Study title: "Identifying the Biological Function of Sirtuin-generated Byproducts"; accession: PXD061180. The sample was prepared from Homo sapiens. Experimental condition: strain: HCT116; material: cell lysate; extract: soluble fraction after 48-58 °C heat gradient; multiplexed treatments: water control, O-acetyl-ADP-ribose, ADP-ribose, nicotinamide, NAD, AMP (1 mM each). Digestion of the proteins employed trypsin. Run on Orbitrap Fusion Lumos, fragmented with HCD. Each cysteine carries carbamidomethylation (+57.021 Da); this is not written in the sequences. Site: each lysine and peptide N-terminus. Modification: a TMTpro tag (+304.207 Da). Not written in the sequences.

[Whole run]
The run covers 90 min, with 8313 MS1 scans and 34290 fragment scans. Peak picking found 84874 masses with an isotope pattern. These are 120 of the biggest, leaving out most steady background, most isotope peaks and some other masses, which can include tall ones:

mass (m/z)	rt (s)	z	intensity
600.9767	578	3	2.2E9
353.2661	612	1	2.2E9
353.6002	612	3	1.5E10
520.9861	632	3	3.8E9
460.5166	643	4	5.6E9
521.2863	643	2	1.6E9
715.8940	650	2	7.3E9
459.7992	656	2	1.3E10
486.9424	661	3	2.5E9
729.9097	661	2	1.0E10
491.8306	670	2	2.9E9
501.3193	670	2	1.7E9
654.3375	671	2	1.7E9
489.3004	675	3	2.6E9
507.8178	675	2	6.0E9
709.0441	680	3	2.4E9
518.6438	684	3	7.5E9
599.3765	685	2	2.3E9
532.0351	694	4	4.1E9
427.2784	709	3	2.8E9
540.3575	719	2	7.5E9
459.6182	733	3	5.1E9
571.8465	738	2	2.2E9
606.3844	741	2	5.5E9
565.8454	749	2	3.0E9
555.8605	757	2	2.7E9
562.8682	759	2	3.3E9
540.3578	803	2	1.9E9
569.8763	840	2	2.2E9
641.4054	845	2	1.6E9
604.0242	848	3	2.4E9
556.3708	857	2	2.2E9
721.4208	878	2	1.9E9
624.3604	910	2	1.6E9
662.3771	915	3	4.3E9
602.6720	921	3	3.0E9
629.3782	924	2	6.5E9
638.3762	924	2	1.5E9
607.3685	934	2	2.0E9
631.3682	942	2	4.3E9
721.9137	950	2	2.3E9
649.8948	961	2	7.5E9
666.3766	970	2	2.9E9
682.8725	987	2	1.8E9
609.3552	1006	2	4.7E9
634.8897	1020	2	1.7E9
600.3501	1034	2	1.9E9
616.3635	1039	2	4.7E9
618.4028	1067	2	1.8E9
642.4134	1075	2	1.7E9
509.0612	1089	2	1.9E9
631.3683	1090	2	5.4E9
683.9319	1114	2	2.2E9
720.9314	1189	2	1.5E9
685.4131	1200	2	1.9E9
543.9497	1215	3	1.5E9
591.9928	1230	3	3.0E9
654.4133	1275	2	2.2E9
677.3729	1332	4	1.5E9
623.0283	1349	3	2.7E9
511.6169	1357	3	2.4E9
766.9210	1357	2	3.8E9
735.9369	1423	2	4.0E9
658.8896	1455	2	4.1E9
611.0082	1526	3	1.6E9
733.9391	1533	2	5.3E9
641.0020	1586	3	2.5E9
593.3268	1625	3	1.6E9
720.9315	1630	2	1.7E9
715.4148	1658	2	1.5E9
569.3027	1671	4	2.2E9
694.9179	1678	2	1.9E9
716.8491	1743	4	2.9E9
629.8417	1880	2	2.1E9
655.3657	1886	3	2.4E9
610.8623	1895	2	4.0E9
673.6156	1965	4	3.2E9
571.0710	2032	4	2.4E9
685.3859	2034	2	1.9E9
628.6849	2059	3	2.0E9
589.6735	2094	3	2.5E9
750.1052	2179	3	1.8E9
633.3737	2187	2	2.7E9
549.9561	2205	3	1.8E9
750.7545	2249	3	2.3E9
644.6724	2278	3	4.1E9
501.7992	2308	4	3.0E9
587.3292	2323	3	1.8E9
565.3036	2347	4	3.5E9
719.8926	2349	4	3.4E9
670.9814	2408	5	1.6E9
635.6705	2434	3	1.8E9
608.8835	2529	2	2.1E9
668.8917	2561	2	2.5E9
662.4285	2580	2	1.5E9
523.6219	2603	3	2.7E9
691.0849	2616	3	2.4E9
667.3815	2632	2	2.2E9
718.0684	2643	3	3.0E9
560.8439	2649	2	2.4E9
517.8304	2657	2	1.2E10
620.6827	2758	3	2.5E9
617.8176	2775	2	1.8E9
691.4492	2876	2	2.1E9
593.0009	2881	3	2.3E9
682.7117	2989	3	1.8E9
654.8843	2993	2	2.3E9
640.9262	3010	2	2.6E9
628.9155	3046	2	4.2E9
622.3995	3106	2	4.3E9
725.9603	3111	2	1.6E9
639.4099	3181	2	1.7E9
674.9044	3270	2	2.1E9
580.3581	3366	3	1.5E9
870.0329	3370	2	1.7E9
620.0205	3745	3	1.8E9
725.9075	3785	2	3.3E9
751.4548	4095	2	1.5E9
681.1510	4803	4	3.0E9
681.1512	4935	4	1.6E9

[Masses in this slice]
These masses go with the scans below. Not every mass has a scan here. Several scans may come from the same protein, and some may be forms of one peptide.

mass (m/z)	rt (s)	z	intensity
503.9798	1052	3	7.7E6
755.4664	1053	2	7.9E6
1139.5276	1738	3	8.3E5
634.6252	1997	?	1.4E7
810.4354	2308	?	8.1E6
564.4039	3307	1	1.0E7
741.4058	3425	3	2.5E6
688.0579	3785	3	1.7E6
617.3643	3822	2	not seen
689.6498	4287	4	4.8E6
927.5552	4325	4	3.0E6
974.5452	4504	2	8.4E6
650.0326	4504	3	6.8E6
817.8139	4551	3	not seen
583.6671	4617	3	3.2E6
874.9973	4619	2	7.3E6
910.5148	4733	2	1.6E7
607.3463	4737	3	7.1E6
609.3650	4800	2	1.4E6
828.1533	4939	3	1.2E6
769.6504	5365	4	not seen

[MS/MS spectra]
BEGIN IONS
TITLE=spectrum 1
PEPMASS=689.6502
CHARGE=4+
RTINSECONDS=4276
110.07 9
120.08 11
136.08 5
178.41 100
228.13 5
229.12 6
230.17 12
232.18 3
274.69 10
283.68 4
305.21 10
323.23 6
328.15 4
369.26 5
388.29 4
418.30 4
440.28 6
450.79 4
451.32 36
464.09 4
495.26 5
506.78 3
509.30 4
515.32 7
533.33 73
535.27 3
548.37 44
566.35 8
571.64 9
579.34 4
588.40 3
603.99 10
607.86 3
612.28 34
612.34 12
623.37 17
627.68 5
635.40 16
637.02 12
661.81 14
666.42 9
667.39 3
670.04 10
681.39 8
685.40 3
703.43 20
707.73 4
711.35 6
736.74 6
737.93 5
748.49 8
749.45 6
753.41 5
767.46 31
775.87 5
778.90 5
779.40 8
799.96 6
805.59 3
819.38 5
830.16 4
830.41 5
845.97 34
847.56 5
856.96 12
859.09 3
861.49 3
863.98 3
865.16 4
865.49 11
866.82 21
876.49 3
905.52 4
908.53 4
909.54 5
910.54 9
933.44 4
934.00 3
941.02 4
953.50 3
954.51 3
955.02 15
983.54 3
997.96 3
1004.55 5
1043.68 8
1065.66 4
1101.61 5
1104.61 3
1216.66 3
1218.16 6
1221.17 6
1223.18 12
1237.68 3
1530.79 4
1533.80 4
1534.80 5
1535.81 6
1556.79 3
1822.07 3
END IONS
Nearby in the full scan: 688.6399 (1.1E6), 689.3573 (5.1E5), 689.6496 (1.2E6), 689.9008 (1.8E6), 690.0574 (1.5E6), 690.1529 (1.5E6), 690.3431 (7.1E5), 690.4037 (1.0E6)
Best match: KYEQGFITDPVVLSPK, carrying a sodium ion in place of a proton (+21.982 Da) at an undetermined site (confidence 0.90)
Source protein: Inosine-5'-monophosphate dehydrogenase 2 (IMPDH2, P12268)
Peaks accounted for:
120.08,immonium F
136.08,immonium Y
274.69,y2^2
305.21,tag ion
369.26,b1^2
450.79,b2^2
451.32,y1
515.32,b3^2
548.37,y2
579.34,b4^2
607.86,b5^2
635.40,y3
681.39,b6^2
685.40,prec-NH3^4
737.93,b7^2
748.49,y4
799.96,y12^2
847.56,y5
856.96,b9^2
863.98,y13^2
955.02,b11^2
1004.55,b12^2
1043.68,y7
1104.61,b14^2

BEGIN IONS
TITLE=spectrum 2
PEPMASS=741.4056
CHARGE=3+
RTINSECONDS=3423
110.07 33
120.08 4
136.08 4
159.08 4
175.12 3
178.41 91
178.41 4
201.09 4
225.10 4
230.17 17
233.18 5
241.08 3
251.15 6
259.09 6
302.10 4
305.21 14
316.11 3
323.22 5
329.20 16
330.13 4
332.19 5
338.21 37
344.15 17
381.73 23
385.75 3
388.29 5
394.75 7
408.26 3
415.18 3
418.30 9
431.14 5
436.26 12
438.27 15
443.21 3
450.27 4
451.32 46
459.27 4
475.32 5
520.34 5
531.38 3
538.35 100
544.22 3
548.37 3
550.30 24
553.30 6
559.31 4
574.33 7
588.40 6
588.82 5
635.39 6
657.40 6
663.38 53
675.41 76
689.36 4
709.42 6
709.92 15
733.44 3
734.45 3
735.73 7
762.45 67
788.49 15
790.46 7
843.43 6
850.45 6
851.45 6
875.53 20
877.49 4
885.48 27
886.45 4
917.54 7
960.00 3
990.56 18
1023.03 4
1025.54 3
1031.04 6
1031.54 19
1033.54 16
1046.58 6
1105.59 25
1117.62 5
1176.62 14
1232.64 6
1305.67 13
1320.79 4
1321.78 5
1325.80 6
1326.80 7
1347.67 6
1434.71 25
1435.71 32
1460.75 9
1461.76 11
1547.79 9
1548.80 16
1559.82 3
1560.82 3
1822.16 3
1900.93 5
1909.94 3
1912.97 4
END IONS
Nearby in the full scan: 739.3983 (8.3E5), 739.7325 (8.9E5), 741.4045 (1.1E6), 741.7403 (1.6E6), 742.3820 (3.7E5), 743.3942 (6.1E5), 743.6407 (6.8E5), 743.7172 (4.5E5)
Best match: MNLVLDDAEEIHSK (confidence 0.99)
Source protein: Small nuclear ribonucleoprotein E (SNRPE, P62304)
Peaks accounted for:
110.07,immonium H
201.09,int AE
225.10,int HS
241.08,int EE-H2O
251.15,int IH
259.09,int EE
302.10,int DDA
305.21,tag ion
316.11,int DAE
329.20,y3-H2O^2
330.13,int AEE
338.21,y3^2
344.15,int LDD
385.75,y4-H2O^2
394.75,y4^2
408.26,a1
415.18,int LDDA
431.14,int DDAE
436.26,b1
443.21,int VLDD
450.27,y5-H2O^2
451.32,y1
459.27,y5^2
520.34,y2-H2O
538.35,y2
550.30,b2
559.31,y7^2
635.39,a3
657.40,y3-H2O
663.38,b3
675.41,y3
734.45,a4
735.73,prec-NH3^3
762.45,b4
788.49,y4
875.53,b5
886.45,b13^2
917.54,y5
990.56,b6
1046.58,y6
1105.59,b7
1117.62,y7
1176.62,b8
1232.64,y8
1305.67,b9
1347.67,y9
1434.71,b10
1435.71,b10 13C
1460.75,y10
1461.76,y10 13C
1547.79,b11
1548.80,b11 13C
1559.82,y11
1560.82,y11 13C

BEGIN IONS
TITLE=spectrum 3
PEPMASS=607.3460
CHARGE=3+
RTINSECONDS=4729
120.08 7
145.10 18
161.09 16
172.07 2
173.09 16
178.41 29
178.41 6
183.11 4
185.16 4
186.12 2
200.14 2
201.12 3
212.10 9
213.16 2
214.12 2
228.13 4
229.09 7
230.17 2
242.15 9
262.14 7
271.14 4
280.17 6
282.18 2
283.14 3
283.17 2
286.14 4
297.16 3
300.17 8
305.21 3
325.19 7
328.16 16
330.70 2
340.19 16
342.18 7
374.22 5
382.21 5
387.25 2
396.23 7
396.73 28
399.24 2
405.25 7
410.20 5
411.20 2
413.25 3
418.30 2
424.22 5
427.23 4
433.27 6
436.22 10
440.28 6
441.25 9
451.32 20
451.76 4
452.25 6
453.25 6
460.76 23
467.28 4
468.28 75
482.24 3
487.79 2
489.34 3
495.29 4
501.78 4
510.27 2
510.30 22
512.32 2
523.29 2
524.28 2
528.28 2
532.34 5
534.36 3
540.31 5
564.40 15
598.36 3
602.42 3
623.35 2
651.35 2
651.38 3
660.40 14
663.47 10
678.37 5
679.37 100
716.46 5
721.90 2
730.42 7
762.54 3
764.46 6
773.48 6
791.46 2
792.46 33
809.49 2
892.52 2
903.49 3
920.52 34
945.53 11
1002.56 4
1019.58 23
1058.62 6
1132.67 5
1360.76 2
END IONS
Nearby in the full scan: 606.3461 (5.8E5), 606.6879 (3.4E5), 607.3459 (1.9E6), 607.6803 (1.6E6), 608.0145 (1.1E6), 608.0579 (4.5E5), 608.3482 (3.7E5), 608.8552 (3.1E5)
Best match: YPNLQVIGGNVVTAA (confidence 0.99)
Source protein: Inosine-5'-monophosphate dehydrogenase 2 (IMPDH2, P12268)
Peaks accounted for:
161.09,y2
228.13,int IGG
229.09,int GGN
262.14,y3
271.14,int GNV
305.21,tag ion
325.19,int PNL
328.16,int GGNV
342.18,int IGGN
440.28,a1
453.25,int PNLQ
468.28,b1
651.38,a3
679.37,b3
764.46,a4
792.46,b4
892.52,a5
903.49,b5-NH3
920.52,b5
1002.56,b6-NH3
1019.58,b6
1132.67,b7
1360.76,b10

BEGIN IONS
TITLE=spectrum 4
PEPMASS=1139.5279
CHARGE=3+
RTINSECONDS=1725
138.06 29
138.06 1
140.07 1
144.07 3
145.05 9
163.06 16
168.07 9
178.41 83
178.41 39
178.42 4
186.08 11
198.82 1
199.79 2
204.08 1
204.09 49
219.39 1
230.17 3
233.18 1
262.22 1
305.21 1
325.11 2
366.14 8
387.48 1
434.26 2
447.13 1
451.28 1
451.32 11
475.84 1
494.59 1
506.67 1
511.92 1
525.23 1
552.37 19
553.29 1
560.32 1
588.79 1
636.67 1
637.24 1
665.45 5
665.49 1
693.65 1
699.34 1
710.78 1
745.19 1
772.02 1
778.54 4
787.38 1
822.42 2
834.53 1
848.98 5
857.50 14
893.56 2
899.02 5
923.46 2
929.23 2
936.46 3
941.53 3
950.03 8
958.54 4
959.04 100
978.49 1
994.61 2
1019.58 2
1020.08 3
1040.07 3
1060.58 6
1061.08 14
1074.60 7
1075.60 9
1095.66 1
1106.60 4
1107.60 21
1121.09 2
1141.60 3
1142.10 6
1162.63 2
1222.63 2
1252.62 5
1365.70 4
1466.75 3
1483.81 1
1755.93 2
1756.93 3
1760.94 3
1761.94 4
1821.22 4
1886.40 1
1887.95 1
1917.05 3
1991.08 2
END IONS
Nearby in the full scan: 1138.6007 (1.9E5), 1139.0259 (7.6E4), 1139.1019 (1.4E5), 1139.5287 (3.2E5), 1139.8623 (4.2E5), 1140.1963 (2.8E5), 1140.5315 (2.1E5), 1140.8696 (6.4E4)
Best match: EN[+1702.5813]ATTDLLTK (confidence 0.90)
Source protein: Progranulin (GRN, P28799)
Peaks accounted for:
138.06,HexNAc fragment
144.07,HexNAc fragment
168.07,HexNAc-2H2O
186.08,HexNAc-H2O
204.09,HexNAc
305.21,tag ion
366.14,HexHexNAc
434.26,b1
451.32,y1
552.37,y2
665.45,y3
778.54,y4
857.50,Y0^2
893.56,y5
936.46,b6
959.04,Y1^2
994.61,y6
1060.58,Y2^2
1061.08,Y2^2 13C
1095.66,y7
1141.60,Y3^2
1142.10,Y3^2 13C
1162.63,b8
1222.63,Y4^2
1917.05,Y1

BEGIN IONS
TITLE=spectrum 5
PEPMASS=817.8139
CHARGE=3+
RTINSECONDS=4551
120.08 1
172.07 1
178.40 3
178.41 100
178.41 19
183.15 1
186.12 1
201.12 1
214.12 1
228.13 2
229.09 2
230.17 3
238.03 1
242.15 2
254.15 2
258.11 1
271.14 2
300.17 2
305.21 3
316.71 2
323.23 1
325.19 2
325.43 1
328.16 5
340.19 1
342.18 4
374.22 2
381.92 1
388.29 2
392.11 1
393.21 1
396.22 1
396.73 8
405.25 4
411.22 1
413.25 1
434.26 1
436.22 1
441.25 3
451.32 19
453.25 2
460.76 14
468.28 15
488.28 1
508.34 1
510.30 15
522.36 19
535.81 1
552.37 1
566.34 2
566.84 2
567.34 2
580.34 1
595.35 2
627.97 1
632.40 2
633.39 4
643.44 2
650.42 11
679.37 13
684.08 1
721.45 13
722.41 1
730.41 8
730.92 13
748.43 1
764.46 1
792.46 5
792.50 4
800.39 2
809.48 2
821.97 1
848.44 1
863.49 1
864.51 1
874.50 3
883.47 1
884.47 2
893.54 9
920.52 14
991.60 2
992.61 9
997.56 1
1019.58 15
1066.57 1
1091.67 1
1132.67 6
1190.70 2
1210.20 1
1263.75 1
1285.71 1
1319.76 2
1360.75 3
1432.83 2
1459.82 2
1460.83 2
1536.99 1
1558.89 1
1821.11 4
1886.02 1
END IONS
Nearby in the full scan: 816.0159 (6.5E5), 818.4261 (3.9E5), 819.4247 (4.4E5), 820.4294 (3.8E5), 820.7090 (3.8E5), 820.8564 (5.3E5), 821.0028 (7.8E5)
Compared with scan 3, this peptide measures about 631.40 Da heavier. Shared peaks include that scan's b1, b3, b4, b5, b6, b7 and b10. Shifted by that mass: scan 3's y2 to 792.50 (y5 here), y3 to 893.54 (y6 here).
Best match: YPNLQVIGGNVVTAAQAK (confidence 0.99)
Source protein: Inosine-5'-monophosphate dehydrogenase 2 (IMPDH2, P12268)
Peaks accounted for:
228.13,int IGG
229.09,int GGN
271.14,int GNV
305.21,tag ion
325.19,int PNL
328.16,int GGNV
342.18,int IGGN
451.32,y1
453.25,int PNLQ
468.28,b1
522.36,y2
632.40,y3-H2O
633.39,y3-NH3
650.42,y3
679.37,b3
721.45,y4
764.46,a4
792.46,b4
792.50,y5
893.54,y6
920.52,b5
991.60,a6
992.61,y7
1019.58,b6
1091.67,y8
1132.67,b7
1319.76,y11
1360.75,b10
1432.83,y12
1459.82,b11
1460.83,b11 13C
1558.89,b12

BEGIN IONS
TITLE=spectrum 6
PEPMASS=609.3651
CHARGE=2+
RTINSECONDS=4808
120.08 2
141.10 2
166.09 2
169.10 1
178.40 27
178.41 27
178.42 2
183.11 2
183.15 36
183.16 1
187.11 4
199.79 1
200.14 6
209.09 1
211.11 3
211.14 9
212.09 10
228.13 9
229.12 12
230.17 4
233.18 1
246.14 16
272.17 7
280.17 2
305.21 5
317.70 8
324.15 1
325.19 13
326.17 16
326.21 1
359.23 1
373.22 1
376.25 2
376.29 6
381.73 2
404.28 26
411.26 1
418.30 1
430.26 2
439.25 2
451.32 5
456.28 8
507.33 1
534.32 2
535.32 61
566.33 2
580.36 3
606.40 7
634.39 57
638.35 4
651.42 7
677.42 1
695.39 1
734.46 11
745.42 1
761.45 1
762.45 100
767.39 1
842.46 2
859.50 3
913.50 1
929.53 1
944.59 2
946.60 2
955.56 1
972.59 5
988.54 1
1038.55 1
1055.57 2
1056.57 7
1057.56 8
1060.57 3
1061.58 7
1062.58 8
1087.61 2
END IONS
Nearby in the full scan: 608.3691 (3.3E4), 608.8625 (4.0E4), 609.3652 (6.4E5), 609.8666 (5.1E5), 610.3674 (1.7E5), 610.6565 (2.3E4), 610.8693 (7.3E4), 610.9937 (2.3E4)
Best match: VMVQPINL (confidence 0.99)
Source protein: Small nuclear ribonucleoprotein E (SNRPE, P62304)
Peaks accounted for:
183.15,int PI-CO
211.14,int PI
228.13,y2-H2O
229.12,y2-NH3
246.14,y2
305.21,tag ion
325.19,int VQP
359.23,y3
376.29,a1
404.28,b1
439.25,y4-NH3
456.28,y4
507.33,a2
535.32,b2
606.40,a3
634.39,b3
734.46,a4
745.42,b4-NH3
762.45,b4
859.50,b5
944.59,a6
955.56,b6-NH3
972.59,b6

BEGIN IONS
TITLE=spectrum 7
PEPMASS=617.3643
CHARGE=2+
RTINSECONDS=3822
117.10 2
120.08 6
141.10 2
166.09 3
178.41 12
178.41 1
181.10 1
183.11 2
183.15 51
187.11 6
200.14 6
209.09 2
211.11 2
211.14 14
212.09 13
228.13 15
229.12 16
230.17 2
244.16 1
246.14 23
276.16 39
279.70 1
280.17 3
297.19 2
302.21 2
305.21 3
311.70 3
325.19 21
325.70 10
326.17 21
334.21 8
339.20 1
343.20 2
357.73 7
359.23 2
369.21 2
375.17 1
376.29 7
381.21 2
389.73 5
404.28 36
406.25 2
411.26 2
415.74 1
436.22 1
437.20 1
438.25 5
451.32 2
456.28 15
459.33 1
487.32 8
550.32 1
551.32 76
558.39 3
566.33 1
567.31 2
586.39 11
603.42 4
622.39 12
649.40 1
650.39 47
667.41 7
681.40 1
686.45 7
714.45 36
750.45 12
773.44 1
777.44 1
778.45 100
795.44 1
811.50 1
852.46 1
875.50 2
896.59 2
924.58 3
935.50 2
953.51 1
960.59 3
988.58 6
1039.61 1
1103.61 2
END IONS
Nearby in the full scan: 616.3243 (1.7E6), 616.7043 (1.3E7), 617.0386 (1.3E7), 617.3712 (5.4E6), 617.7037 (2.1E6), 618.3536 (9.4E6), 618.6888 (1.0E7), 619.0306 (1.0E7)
Against scan 6, the neutral mass is about 16.00 Da heavier. Shared peaks include that scan's b1, y2, y3 and y4. Moved by the same mass: that scan's b2 to 551.32, b3 to 650.39, b4 to 778.45, b5 to 875.50, b6 to 988.58.
Best match: VM[+15.9949]VQPINL (confidence 0.99)
Source protein: Small nuclear ribonucleoprotein E (SNRPE, P62304)
Peaks accounted for:
183.15,int PI-CO
211.14,int PI
228.13,y2-H2O
229.12,y2-NH3
246.14,y2
305.21,tag ion
325.19,int VQP
339.20,int QPI
359.23,y3
375.17,int M[+15.9949]VQ
376.29,a1
404.28,b1
456.28,y4
487.32,b2-CH4SO
551.32,b2
567.31,y5-NH3
586.39,b3-CH4SO
622.39,a3
650.39,b3
714.45,b4-CH4SO
750.45,a4
778.45,b4
811.50,b5-CH4SO
875.50,b5
924.58,b6-CH4SO
960.59,a6
988.58,b6

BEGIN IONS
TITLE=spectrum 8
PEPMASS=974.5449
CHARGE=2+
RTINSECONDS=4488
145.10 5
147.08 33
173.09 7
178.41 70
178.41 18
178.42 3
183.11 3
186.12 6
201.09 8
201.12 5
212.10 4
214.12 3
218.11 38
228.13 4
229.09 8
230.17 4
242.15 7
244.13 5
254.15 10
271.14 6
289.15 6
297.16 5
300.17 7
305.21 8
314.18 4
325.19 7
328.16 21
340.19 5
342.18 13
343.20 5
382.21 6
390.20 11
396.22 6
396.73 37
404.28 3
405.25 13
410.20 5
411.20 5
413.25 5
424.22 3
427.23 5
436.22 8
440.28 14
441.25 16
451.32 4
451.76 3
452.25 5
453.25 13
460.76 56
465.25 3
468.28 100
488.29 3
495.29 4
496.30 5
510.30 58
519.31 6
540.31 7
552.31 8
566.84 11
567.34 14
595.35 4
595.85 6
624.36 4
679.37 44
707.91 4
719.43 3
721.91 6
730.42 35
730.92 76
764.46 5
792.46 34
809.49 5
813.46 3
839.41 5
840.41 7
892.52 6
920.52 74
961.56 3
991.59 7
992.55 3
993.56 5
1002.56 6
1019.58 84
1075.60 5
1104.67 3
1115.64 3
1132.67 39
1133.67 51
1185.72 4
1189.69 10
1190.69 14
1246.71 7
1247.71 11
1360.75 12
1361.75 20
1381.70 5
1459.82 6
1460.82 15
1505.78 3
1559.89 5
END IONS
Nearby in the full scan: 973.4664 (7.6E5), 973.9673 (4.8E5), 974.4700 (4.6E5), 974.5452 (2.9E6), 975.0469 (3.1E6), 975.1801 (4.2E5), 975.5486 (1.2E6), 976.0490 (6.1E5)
Relative to scan 3, the neutral mass is about 128.06 Da heavier. The peaks in common include scan 3's b1, b3, b4, b5, b6, b7 and b10. Moved by the same mass: scan 3's y2 to 289.15 (y3 here), y3 to 390.20 (y4 here).
Best match: YPNLQVIGGNVVTAAQ (confidence 0.99)
Source protein: Inosine-5'-monophosphate dehydrogenase 2 (IMPDH2, P12268)
Peaks accounted for:
147.08,y1
201.09,y2-NH3
218.11,y2
228.13,int IGG
229.09,int GGN
244.13,int TAA
271.14,y3-H2O
289.15,y3
305.21,tag ion
325.19,int PNL
328.16,int GGNV
342.18,int IGGN
343.20,int VTAA
390.20,y4
440.28,a1
453.25,int PNLQ
468.28,b1
552.31,int PNLQV
679.37,b3
764.46,a4
792.46,b4
892.52,a5
920.52,b5
991.59,a6
1002.56,b6-NH3
1019.58,b6
1104.67,a7
1115.64,b7-NH3
1132.67,b7
1133.67,b7 13C
1189.69,b8
1190.69,b8 13C
1246.71,b9
1360.75,b10
1459.82,b11

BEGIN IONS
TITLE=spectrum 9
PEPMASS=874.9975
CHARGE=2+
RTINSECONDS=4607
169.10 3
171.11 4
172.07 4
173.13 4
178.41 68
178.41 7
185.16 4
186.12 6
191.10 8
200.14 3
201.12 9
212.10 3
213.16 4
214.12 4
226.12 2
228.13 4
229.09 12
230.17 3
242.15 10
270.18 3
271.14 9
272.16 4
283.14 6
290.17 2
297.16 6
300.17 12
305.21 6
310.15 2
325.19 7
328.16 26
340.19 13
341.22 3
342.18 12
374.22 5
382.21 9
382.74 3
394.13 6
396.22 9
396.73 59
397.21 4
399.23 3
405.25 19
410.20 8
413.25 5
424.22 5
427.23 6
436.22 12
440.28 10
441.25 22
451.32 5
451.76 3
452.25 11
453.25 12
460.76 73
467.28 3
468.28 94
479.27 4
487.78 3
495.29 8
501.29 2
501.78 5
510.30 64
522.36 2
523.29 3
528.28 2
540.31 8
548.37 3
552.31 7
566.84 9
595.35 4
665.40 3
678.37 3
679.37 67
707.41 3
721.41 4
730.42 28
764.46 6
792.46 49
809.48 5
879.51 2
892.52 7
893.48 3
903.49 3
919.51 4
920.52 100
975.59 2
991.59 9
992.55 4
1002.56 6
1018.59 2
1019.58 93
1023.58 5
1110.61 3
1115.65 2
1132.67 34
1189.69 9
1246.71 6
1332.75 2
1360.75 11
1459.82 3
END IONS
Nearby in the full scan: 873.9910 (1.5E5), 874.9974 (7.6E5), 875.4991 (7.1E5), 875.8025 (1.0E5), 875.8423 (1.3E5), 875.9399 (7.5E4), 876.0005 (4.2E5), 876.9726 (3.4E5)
Against scan 3, the neutral mass is about 71.04 Da lighter. Recurring here: scan 3's b1, b3, b4, b5, b6, b7 and b10. Shifted by that mass: scan 3's y3 to 191.10 (y2 here).
Best match: YPNLQVIGGNVVTA (confidence 0.99)
Source protein: Inosine-5'-monophosphate dehydrogenase 2 (IMPDH2, P12268)
Peaks accounted for:
171.11,int IG
172.07,int GN
173.13,int VT-CO
185.16,int VI-CO
186.12,int NV-CO
191.10,y2
200.14,int NL-CO
201.12,int VT
212.10,int PN
213.16,int VI
214.12,int NV
228.13,int NL
229.09,int GGN
242.15,int LQ
270.18,int VIG
271.14,int GNV
272.16,y3-H2O
290.17,y3
305.21,tag ion
325.19,int PNL
328.16,int GGNV
341.22,int LQV
342.18,int IGGN
440.28,a1
453.25,int PNLQ
468.28,b1
552.31,int PNLQV
665.40,int PNLQVI
679.37,b3
730.42,y8
764.46,a4
792.46,b4
892.52,a5
903.49,b5-NH3
920.52,b5
991.59,a6
1002.56,b6-NH3
1019.58,b6
1115.65,b7-NH3
1132.67,b7
1189.69,b8
1246.71,b9
1332.75,a10
1360.75,b10
1459.82,b11

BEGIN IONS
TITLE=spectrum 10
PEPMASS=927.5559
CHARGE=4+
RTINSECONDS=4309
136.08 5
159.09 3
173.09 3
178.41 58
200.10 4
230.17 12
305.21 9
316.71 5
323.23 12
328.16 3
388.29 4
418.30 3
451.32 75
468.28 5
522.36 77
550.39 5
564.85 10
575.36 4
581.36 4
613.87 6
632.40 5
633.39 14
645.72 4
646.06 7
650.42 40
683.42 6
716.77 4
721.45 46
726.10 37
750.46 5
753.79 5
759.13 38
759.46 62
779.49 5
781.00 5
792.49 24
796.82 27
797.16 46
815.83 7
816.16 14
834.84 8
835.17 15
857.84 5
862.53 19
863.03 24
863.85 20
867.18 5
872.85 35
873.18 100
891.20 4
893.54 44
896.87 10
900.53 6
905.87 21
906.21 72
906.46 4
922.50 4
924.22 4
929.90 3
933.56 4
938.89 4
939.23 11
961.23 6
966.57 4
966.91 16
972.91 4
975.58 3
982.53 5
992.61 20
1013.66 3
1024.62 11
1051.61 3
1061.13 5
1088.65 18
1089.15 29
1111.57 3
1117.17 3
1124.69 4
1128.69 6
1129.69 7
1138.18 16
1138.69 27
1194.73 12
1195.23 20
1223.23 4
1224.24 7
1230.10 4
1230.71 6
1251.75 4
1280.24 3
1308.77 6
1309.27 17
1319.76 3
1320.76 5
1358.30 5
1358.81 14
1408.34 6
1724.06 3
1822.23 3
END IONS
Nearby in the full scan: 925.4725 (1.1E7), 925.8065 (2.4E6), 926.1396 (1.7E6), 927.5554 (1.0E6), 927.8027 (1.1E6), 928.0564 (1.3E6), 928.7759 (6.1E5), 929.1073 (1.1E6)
Relative to scan 5, the neutral mass is about 1255.77 Da heavier. Recurring here: that scan's y1, y2, y3, y4, y5, y6, y7 and y11.
Best match: YIKDKYPNLQVIGGNVVTAAQAK (confidence 0.99)
Source protein: Inosine-5'-monophosphate dehydrogenase 2 (IMPDH2, P12268)
Peaks accounted for:
136.08,immonium Y
173.09,int TA
200.10,int AQ
305.21,tag ion
328.16,int GGNV
451.32,y1
468.28,b1
522.36,y2
564.85,b4^2
575.36,b6^3
581.36,b2
632.40,y3-H2O
633.39,y3-NH3
645.72,b8^3
646.06,b8^3 13C
650.42,y3
683.42,b9^3
721.45,y4
726.10,b10^3
759.13,b11^3
759.46,b11^3 13C
781.00,b5^2
792.49,y5
796.82,b12^3
797.16,b12^3 13C
815.83,b13^3
816.16,b13^3 13C
834.84,b14^3
835.17,b14^3 13C
862.53,b6^2
863.03,b6^2 13C
872.85,b15^3
873.18,b15^3 13C
893.54,y6
905.87,b16^3
938.89,b17^3
939.23,b17^3 13C
975.58,y7-NH3
992.61,y7
1013.66,b3
1024.62,b9^2
1088.65,b10^2
1089.15,b10^2 13C
1128.69,b4
1129.69,b4 13C
1138.18,b11^2
1138.69,b11^2 13C
1194.73,b12^2
1195.23,b12^2 13C
1223.23,b13^2
1251.75,b14^2
1308.77,b15^2
1309.27,b15^2 13C
1319.76,y11
1320.76,y11 13C
1358.30,b16^2
1358.81,b16^2 13C
1724.06,b6

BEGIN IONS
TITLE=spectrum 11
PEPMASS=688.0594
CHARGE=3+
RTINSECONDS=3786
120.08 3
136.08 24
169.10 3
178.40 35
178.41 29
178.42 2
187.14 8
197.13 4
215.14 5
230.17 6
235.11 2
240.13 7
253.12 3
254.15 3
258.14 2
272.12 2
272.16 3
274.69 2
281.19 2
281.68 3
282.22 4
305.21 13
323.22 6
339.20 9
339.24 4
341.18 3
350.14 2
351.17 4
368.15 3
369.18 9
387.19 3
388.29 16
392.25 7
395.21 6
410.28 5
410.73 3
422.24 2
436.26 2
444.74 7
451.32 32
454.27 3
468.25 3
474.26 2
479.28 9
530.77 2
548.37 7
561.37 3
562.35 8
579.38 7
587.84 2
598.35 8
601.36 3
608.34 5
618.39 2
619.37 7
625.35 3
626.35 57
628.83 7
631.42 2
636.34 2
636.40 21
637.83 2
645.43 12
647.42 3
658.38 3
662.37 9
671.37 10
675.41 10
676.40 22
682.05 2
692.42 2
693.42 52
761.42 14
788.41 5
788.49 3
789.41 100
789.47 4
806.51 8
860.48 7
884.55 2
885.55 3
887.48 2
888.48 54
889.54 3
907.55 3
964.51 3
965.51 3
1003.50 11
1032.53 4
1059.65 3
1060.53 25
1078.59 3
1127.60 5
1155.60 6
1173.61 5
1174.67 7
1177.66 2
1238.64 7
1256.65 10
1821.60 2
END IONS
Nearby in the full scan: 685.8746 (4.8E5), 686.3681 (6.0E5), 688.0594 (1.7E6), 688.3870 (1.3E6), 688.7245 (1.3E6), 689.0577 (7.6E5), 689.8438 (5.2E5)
Best match: unassigned

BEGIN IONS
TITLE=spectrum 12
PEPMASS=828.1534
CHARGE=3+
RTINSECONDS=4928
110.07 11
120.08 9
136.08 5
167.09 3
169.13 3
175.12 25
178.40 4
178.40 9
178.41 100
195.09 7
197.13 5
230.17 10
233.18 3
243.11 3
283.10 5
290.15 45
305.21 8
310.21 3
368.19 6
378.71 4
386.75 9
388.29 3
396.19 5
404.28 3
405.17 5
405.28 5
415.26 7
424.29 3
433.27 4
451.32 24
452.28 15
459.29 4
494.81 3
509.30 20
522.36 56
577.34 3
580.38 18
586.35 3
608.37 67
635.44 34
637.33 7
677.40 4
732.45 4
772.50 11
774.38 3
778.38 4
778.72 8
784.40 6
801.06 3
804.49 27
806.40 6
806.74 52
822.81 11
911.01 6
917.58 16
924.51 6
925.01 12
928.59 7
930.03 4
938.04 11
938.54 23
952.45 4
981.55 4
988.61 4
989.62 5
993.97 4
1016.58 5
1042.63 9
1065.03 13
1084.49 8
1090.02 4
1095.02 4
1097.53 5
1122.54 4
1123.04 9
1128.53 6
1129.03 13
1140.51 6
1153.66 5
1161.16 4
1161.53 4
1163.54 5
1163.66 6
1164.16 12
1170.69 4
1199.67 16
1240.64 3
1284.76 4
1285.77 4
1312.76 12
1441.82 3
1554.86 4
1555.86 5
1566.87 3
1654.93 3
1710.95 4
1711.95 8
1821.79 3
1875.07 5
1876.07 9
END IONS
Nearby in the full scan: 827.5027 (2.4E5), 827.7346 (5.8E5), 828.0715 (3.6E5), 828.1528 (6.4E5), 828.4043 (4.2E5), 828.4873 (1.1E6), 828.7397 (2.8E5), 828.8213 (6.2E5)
Best match: FGVPVIAD[-18.0106]GGIQNVGHIAK (confidence 0.85); else something else (confidence 0.15)
Source protein: Inosine-5'-monophosphate dehydrogenase 2 (IMPDH2, P12268)
Peaks accounted for:
110.07,immonium H
120.08,immonium F
167.09,int GH-CO
169.13,int VP-CO
195.09,int GH
197.13,int VP
243.11,int QN
283.10,int AD[-18.0106]GG
305.21,tag ion
310.21,int PVI
386.75,y4^2
415.26,y5^2
424.29,a1
451.32,y1
452.28,b1
509.30,b2
522.36,y2
577.34,y8-NH3^2
580.38,a3
608.37,b3
635.44,y3
772.50,y4
804.49,b5
917.58,b6
924.51,b16^2
925.01,b16^2 13C
928.59,y6
938.04,y16^2
938.54,y16^2 13C
988.61,b7
989.62,b7 13C
1042.63,y7
1153.66,y8-NH3
1170.69,y8
1199.67,b10
1284.76,a11
1285.77,a11 13C
1312.76,b11
1554.86,b13
1555.86,b13 13C
1710.95,b15
1711.95,b15 13C
1875.07,y16
1876.07,y16 13C

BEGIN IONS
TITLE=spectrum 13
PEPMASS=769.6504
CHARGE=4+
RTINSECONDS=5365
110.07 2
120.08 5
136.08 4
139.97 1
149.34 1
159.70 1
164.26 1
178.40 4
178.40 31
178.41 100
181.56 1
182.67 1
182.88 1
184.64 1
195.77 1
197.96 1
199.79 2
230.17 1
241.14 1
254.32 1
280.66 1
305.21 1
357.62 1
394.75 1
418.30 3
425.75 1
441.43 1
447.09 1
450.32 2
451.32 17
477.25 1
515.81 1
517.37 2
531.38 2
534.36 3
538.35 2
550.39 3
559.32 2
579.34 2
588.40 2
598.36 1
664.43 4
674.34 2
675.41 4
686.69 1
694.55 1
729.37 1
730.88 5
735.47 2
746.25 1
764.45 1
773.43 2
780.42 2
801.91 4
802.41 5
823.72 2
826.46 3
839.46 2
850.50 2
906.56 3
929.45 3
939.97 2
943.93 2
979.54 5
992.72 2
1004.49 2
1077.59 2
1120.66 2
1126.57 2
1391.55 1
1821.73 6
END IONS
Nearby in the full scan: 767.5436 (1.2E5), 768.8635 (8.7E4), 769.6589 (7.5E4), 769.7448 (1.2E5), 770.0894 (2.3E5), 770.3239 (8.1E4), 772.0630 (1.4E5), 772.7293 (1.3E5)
Relative to scan 2, the neutral mass is about 853.38 Da heavier. The peaks in common include that scan's y1, y2, y3, y4^2 and y7^2.
Best match: IIGFDEYM[+15.9949]NLVLDDAEEIHSK (confidence 0.99)
Source protein: Small nuclear ribonucleoprotein E (SNRPE, P62304)
Peaks accounted for:
110.07,immonium H
120.08,immonium F
136.08,immonium Y
305.21,tag ion
394.75,y4^2
418.30,b1
451.32,y1
531.38,b2
538.35,y2
559.32,y7^2
588.40,b3
674.34,y9^2
675.41,y3
730.88,y10^2
735.47,b4
780.42,y11^2
850.50,b5
979.54,b6

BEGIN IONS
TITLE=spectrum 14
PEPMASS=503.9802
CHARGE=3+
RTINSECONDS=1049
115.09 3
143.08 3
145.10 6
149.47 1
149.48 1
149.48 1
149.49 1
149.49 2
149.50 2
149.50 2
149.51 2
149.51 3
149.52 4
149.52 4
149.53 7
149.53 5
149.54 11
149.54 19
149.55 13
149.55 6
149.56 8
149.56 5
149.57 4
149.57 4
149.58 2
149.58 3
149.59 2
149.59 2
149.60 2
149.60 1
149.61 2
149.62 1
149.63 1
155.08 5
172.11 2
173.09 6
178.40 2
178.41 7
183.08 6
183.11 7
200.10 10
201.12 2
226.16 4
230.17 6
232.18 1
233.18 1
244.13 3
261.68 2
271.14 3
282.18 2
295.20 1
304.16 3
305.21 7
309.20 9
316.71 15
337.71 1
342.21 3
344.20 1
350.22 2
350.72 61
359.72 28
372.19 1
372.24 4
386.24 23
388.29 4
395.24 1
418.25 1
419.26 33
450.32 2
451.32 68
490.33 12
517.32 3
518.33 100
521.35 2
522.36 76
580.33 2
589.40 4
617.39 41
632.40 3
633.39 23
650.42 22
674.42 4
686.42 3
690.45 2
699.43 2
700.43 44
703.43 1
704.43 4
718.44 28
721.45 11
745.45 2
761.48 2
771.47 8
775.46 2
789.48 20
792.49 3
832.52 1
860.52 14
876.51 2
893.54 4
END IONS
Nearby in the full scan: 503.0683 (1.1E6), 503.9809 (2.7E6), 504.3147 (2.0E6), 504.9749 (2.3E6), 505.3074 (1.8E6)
Compared with scan 5, this peptide measures about 941.50 Da lighter. The peaks in common include that scan's y1, y2, y3, y4, y5 and y6. Moved by the same mass: scan 5's b10 to 419.26 (b1 here), b11 to 518.33 (b2 here), b12 to 617.39 (b3 here).
Best match: NVVTAAQAK (confidence 0.99)
Source protein: Inosine-5'-monophosphate dehydrogenase 2 (IMPDH2, P12268) (or a close relative)
Peaks accounted for:
115.09,int AA-CO
143.08,int AA
145.10,int TA-CO
155.08,int TA-H2O
172.11,int AQ-CO
173.09,int TA
183.11,int VT-H2O
200.10,int AQ
201.12,int VT
226.16,y1^2
244.13,int TAA
261.68,y2^2
271.14,int AAQ
305.21,tag ion
372.19,int TAAQ
419.26,b1
451.32,y1
490.33,a2
518.33,b2
522.36,y2
589.40,a3
617.39,b3
632.40,y3-H2O
633.39,y3-NH3
650.42,y3
690.45,a4
700.43,b4-H2O
704.43,y4-NH3
718.44,b4
721.45,y4
761.48,a5
771.47,b5-H2O
775.46,y5-NH3
789.48,b5
792.49,y5
832.52,a6
860.52,b6
876.51,y6-NH3
893.54,y6

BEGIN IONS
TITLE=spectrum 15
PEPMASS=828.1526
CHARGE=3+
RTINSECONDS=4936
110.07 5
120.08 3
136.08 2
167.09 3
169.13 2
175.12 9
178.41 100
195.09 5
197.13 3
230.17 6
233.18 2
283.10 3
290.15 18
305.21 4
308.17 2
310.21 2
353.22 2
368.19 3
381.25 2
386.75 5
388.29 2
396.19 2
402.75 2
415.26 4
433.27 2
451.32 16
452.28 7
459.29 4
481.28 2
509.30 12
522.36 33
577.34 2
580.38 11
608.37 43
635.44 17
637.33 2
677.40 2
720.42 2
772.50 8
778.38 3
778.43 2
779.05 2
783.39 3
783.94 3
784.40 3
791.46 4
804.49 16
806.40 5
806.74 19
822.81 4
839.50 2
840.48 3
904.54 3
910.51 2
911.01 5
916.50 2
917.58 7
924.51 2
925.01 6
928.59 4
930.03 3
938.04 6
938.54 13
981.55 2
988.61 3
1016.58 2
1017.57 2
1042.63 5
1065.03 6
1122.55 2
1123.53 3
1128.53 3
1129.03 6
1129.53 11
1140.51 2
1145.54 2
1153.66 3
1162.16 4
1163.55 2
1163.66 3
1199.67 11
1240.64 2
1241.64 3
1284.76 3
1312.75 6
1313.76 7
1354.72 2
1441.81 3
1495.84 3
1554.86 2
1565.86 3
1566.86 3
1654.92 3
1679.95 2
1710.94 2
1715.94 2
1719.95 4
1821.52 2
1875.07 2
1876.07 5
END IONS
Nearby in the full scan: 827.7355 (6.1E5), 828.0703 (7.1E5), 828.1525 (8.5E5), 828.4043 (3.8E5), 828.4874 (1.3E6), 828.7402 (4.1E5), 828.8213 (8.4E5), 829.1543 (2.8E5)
The same precursor as scan 12 and at about the same time. Recurring here: that scan's y3, y4, y4^2, y5^2, y6, y7, y16 and y16^2.
Best match: FGVPVIAD[-18.0106]GGIQNVGHIAK (confidence 0.85); else something else (confidence 0.15)
Source protein: Inosine-5'-monophosphate dehydrogenase 2 (IMPDH2, P12268)
Peaks accounted for:
110.07,immonium H
120.08,immonium F
283.10,int AD[-18.0106]GG
305.21,tag ion
308.17,int GHI
310.21,int PVI
353.22,int GVPV
381.25,int PVIA
386.75,y4^2
415.26,y5^2
451.32,y1
452.28,b1
509.30,b2
522.36,y2
577.34,y8-NH3^2
580.38,a3
608.37,b3
635.44,y3
772.50,y4
804.49,b5
917.58,b6
924.51,b16^2
928.59,y6
938.04,y16^2
938.54,y16^2 13C
988.61,b7
1042.63,y7
1153.66,y8-NH3
1199.67,b10
1284.76,a11
1312.75,b11
1313.76,b11 13C
1554.86,b13
1565.86,y13
1566.86,y13 13C
1710.94,b15
1875.07,y16
1876.07,y16 13C

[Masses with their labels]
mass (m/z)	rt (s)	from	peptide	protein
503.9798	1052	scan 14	NVVTAAQAK	IMPDH2 (or a close relative)
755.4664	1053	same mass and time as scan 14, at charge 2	NVVTAAQAK	IMPDH2 (or a close relative)
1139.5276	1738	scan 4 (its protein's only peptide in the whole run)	EN[+1702.5813]ATTDLLTK	GRN (rests on one peptide)
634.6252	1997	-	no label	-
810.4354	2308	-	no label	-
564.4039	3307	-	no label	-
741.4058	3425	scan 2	MNLVLDDAEEIHSK	SNRPE
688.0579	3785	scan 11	no label	-
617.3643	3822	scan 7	VM[+15.9949]VQPINL	SNRPE
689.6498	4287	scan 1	KYEQGFITDPVVLSPK with a sodium ion in place of a proton (+21.982 Da); the site is not settled	IMPDH2
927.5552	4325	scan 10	YIKDKYPNLQVIGGNVVTAAQAK	IMPDH2
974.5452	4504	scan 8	YPNLQVIGGNVVTAAQ	IMPDH2
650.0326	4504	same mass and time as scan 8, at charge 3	YPNLQVIGGNVVTAAQ	IMPDH2
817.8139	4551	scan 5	YPNLQVIGGNVVTAAQAK	IMPDH2
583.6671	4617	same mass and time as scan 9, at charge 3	YPNLQVIGGNVVTA	IMPDH2
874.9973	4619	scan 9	YPNLQVIGGNVVTA	IMPDH2
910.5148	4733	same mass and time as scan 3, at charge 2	YPNLQVIGGNVVTAA	IMPDH2
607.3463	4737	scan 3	YPNLQVIGGNVVTAA	IMPDH2
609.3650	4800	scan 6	VMVQPINL	SNRPE
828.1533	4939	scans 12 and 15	FGVPVIAD[-18.0106]GGIQNVGHIAK	IMPDH2
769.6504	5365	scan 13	IIGFDEYM[+15.9949]NLVLDDAEEIHSK	SNRPE

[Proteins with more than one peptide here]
- Scans 1, 3, 5, 8, 9, 10, 12, 14 and 15: 8 peptides of Inosine-5'-monophosphate dehydrogenase 2 (IMPDH2, P12268). These scans cover residues 109-124, 289-311 and 357-375 of its 514 residues. 1 of the peptides could also come from a close relative.
- Scans 2, 6, 7 and 13: 3 peptides of Small nuclear ribonucleoprotein E (SNRPE, P62304). These scans cover residues 13-20 and 47-67 of its 92 residues.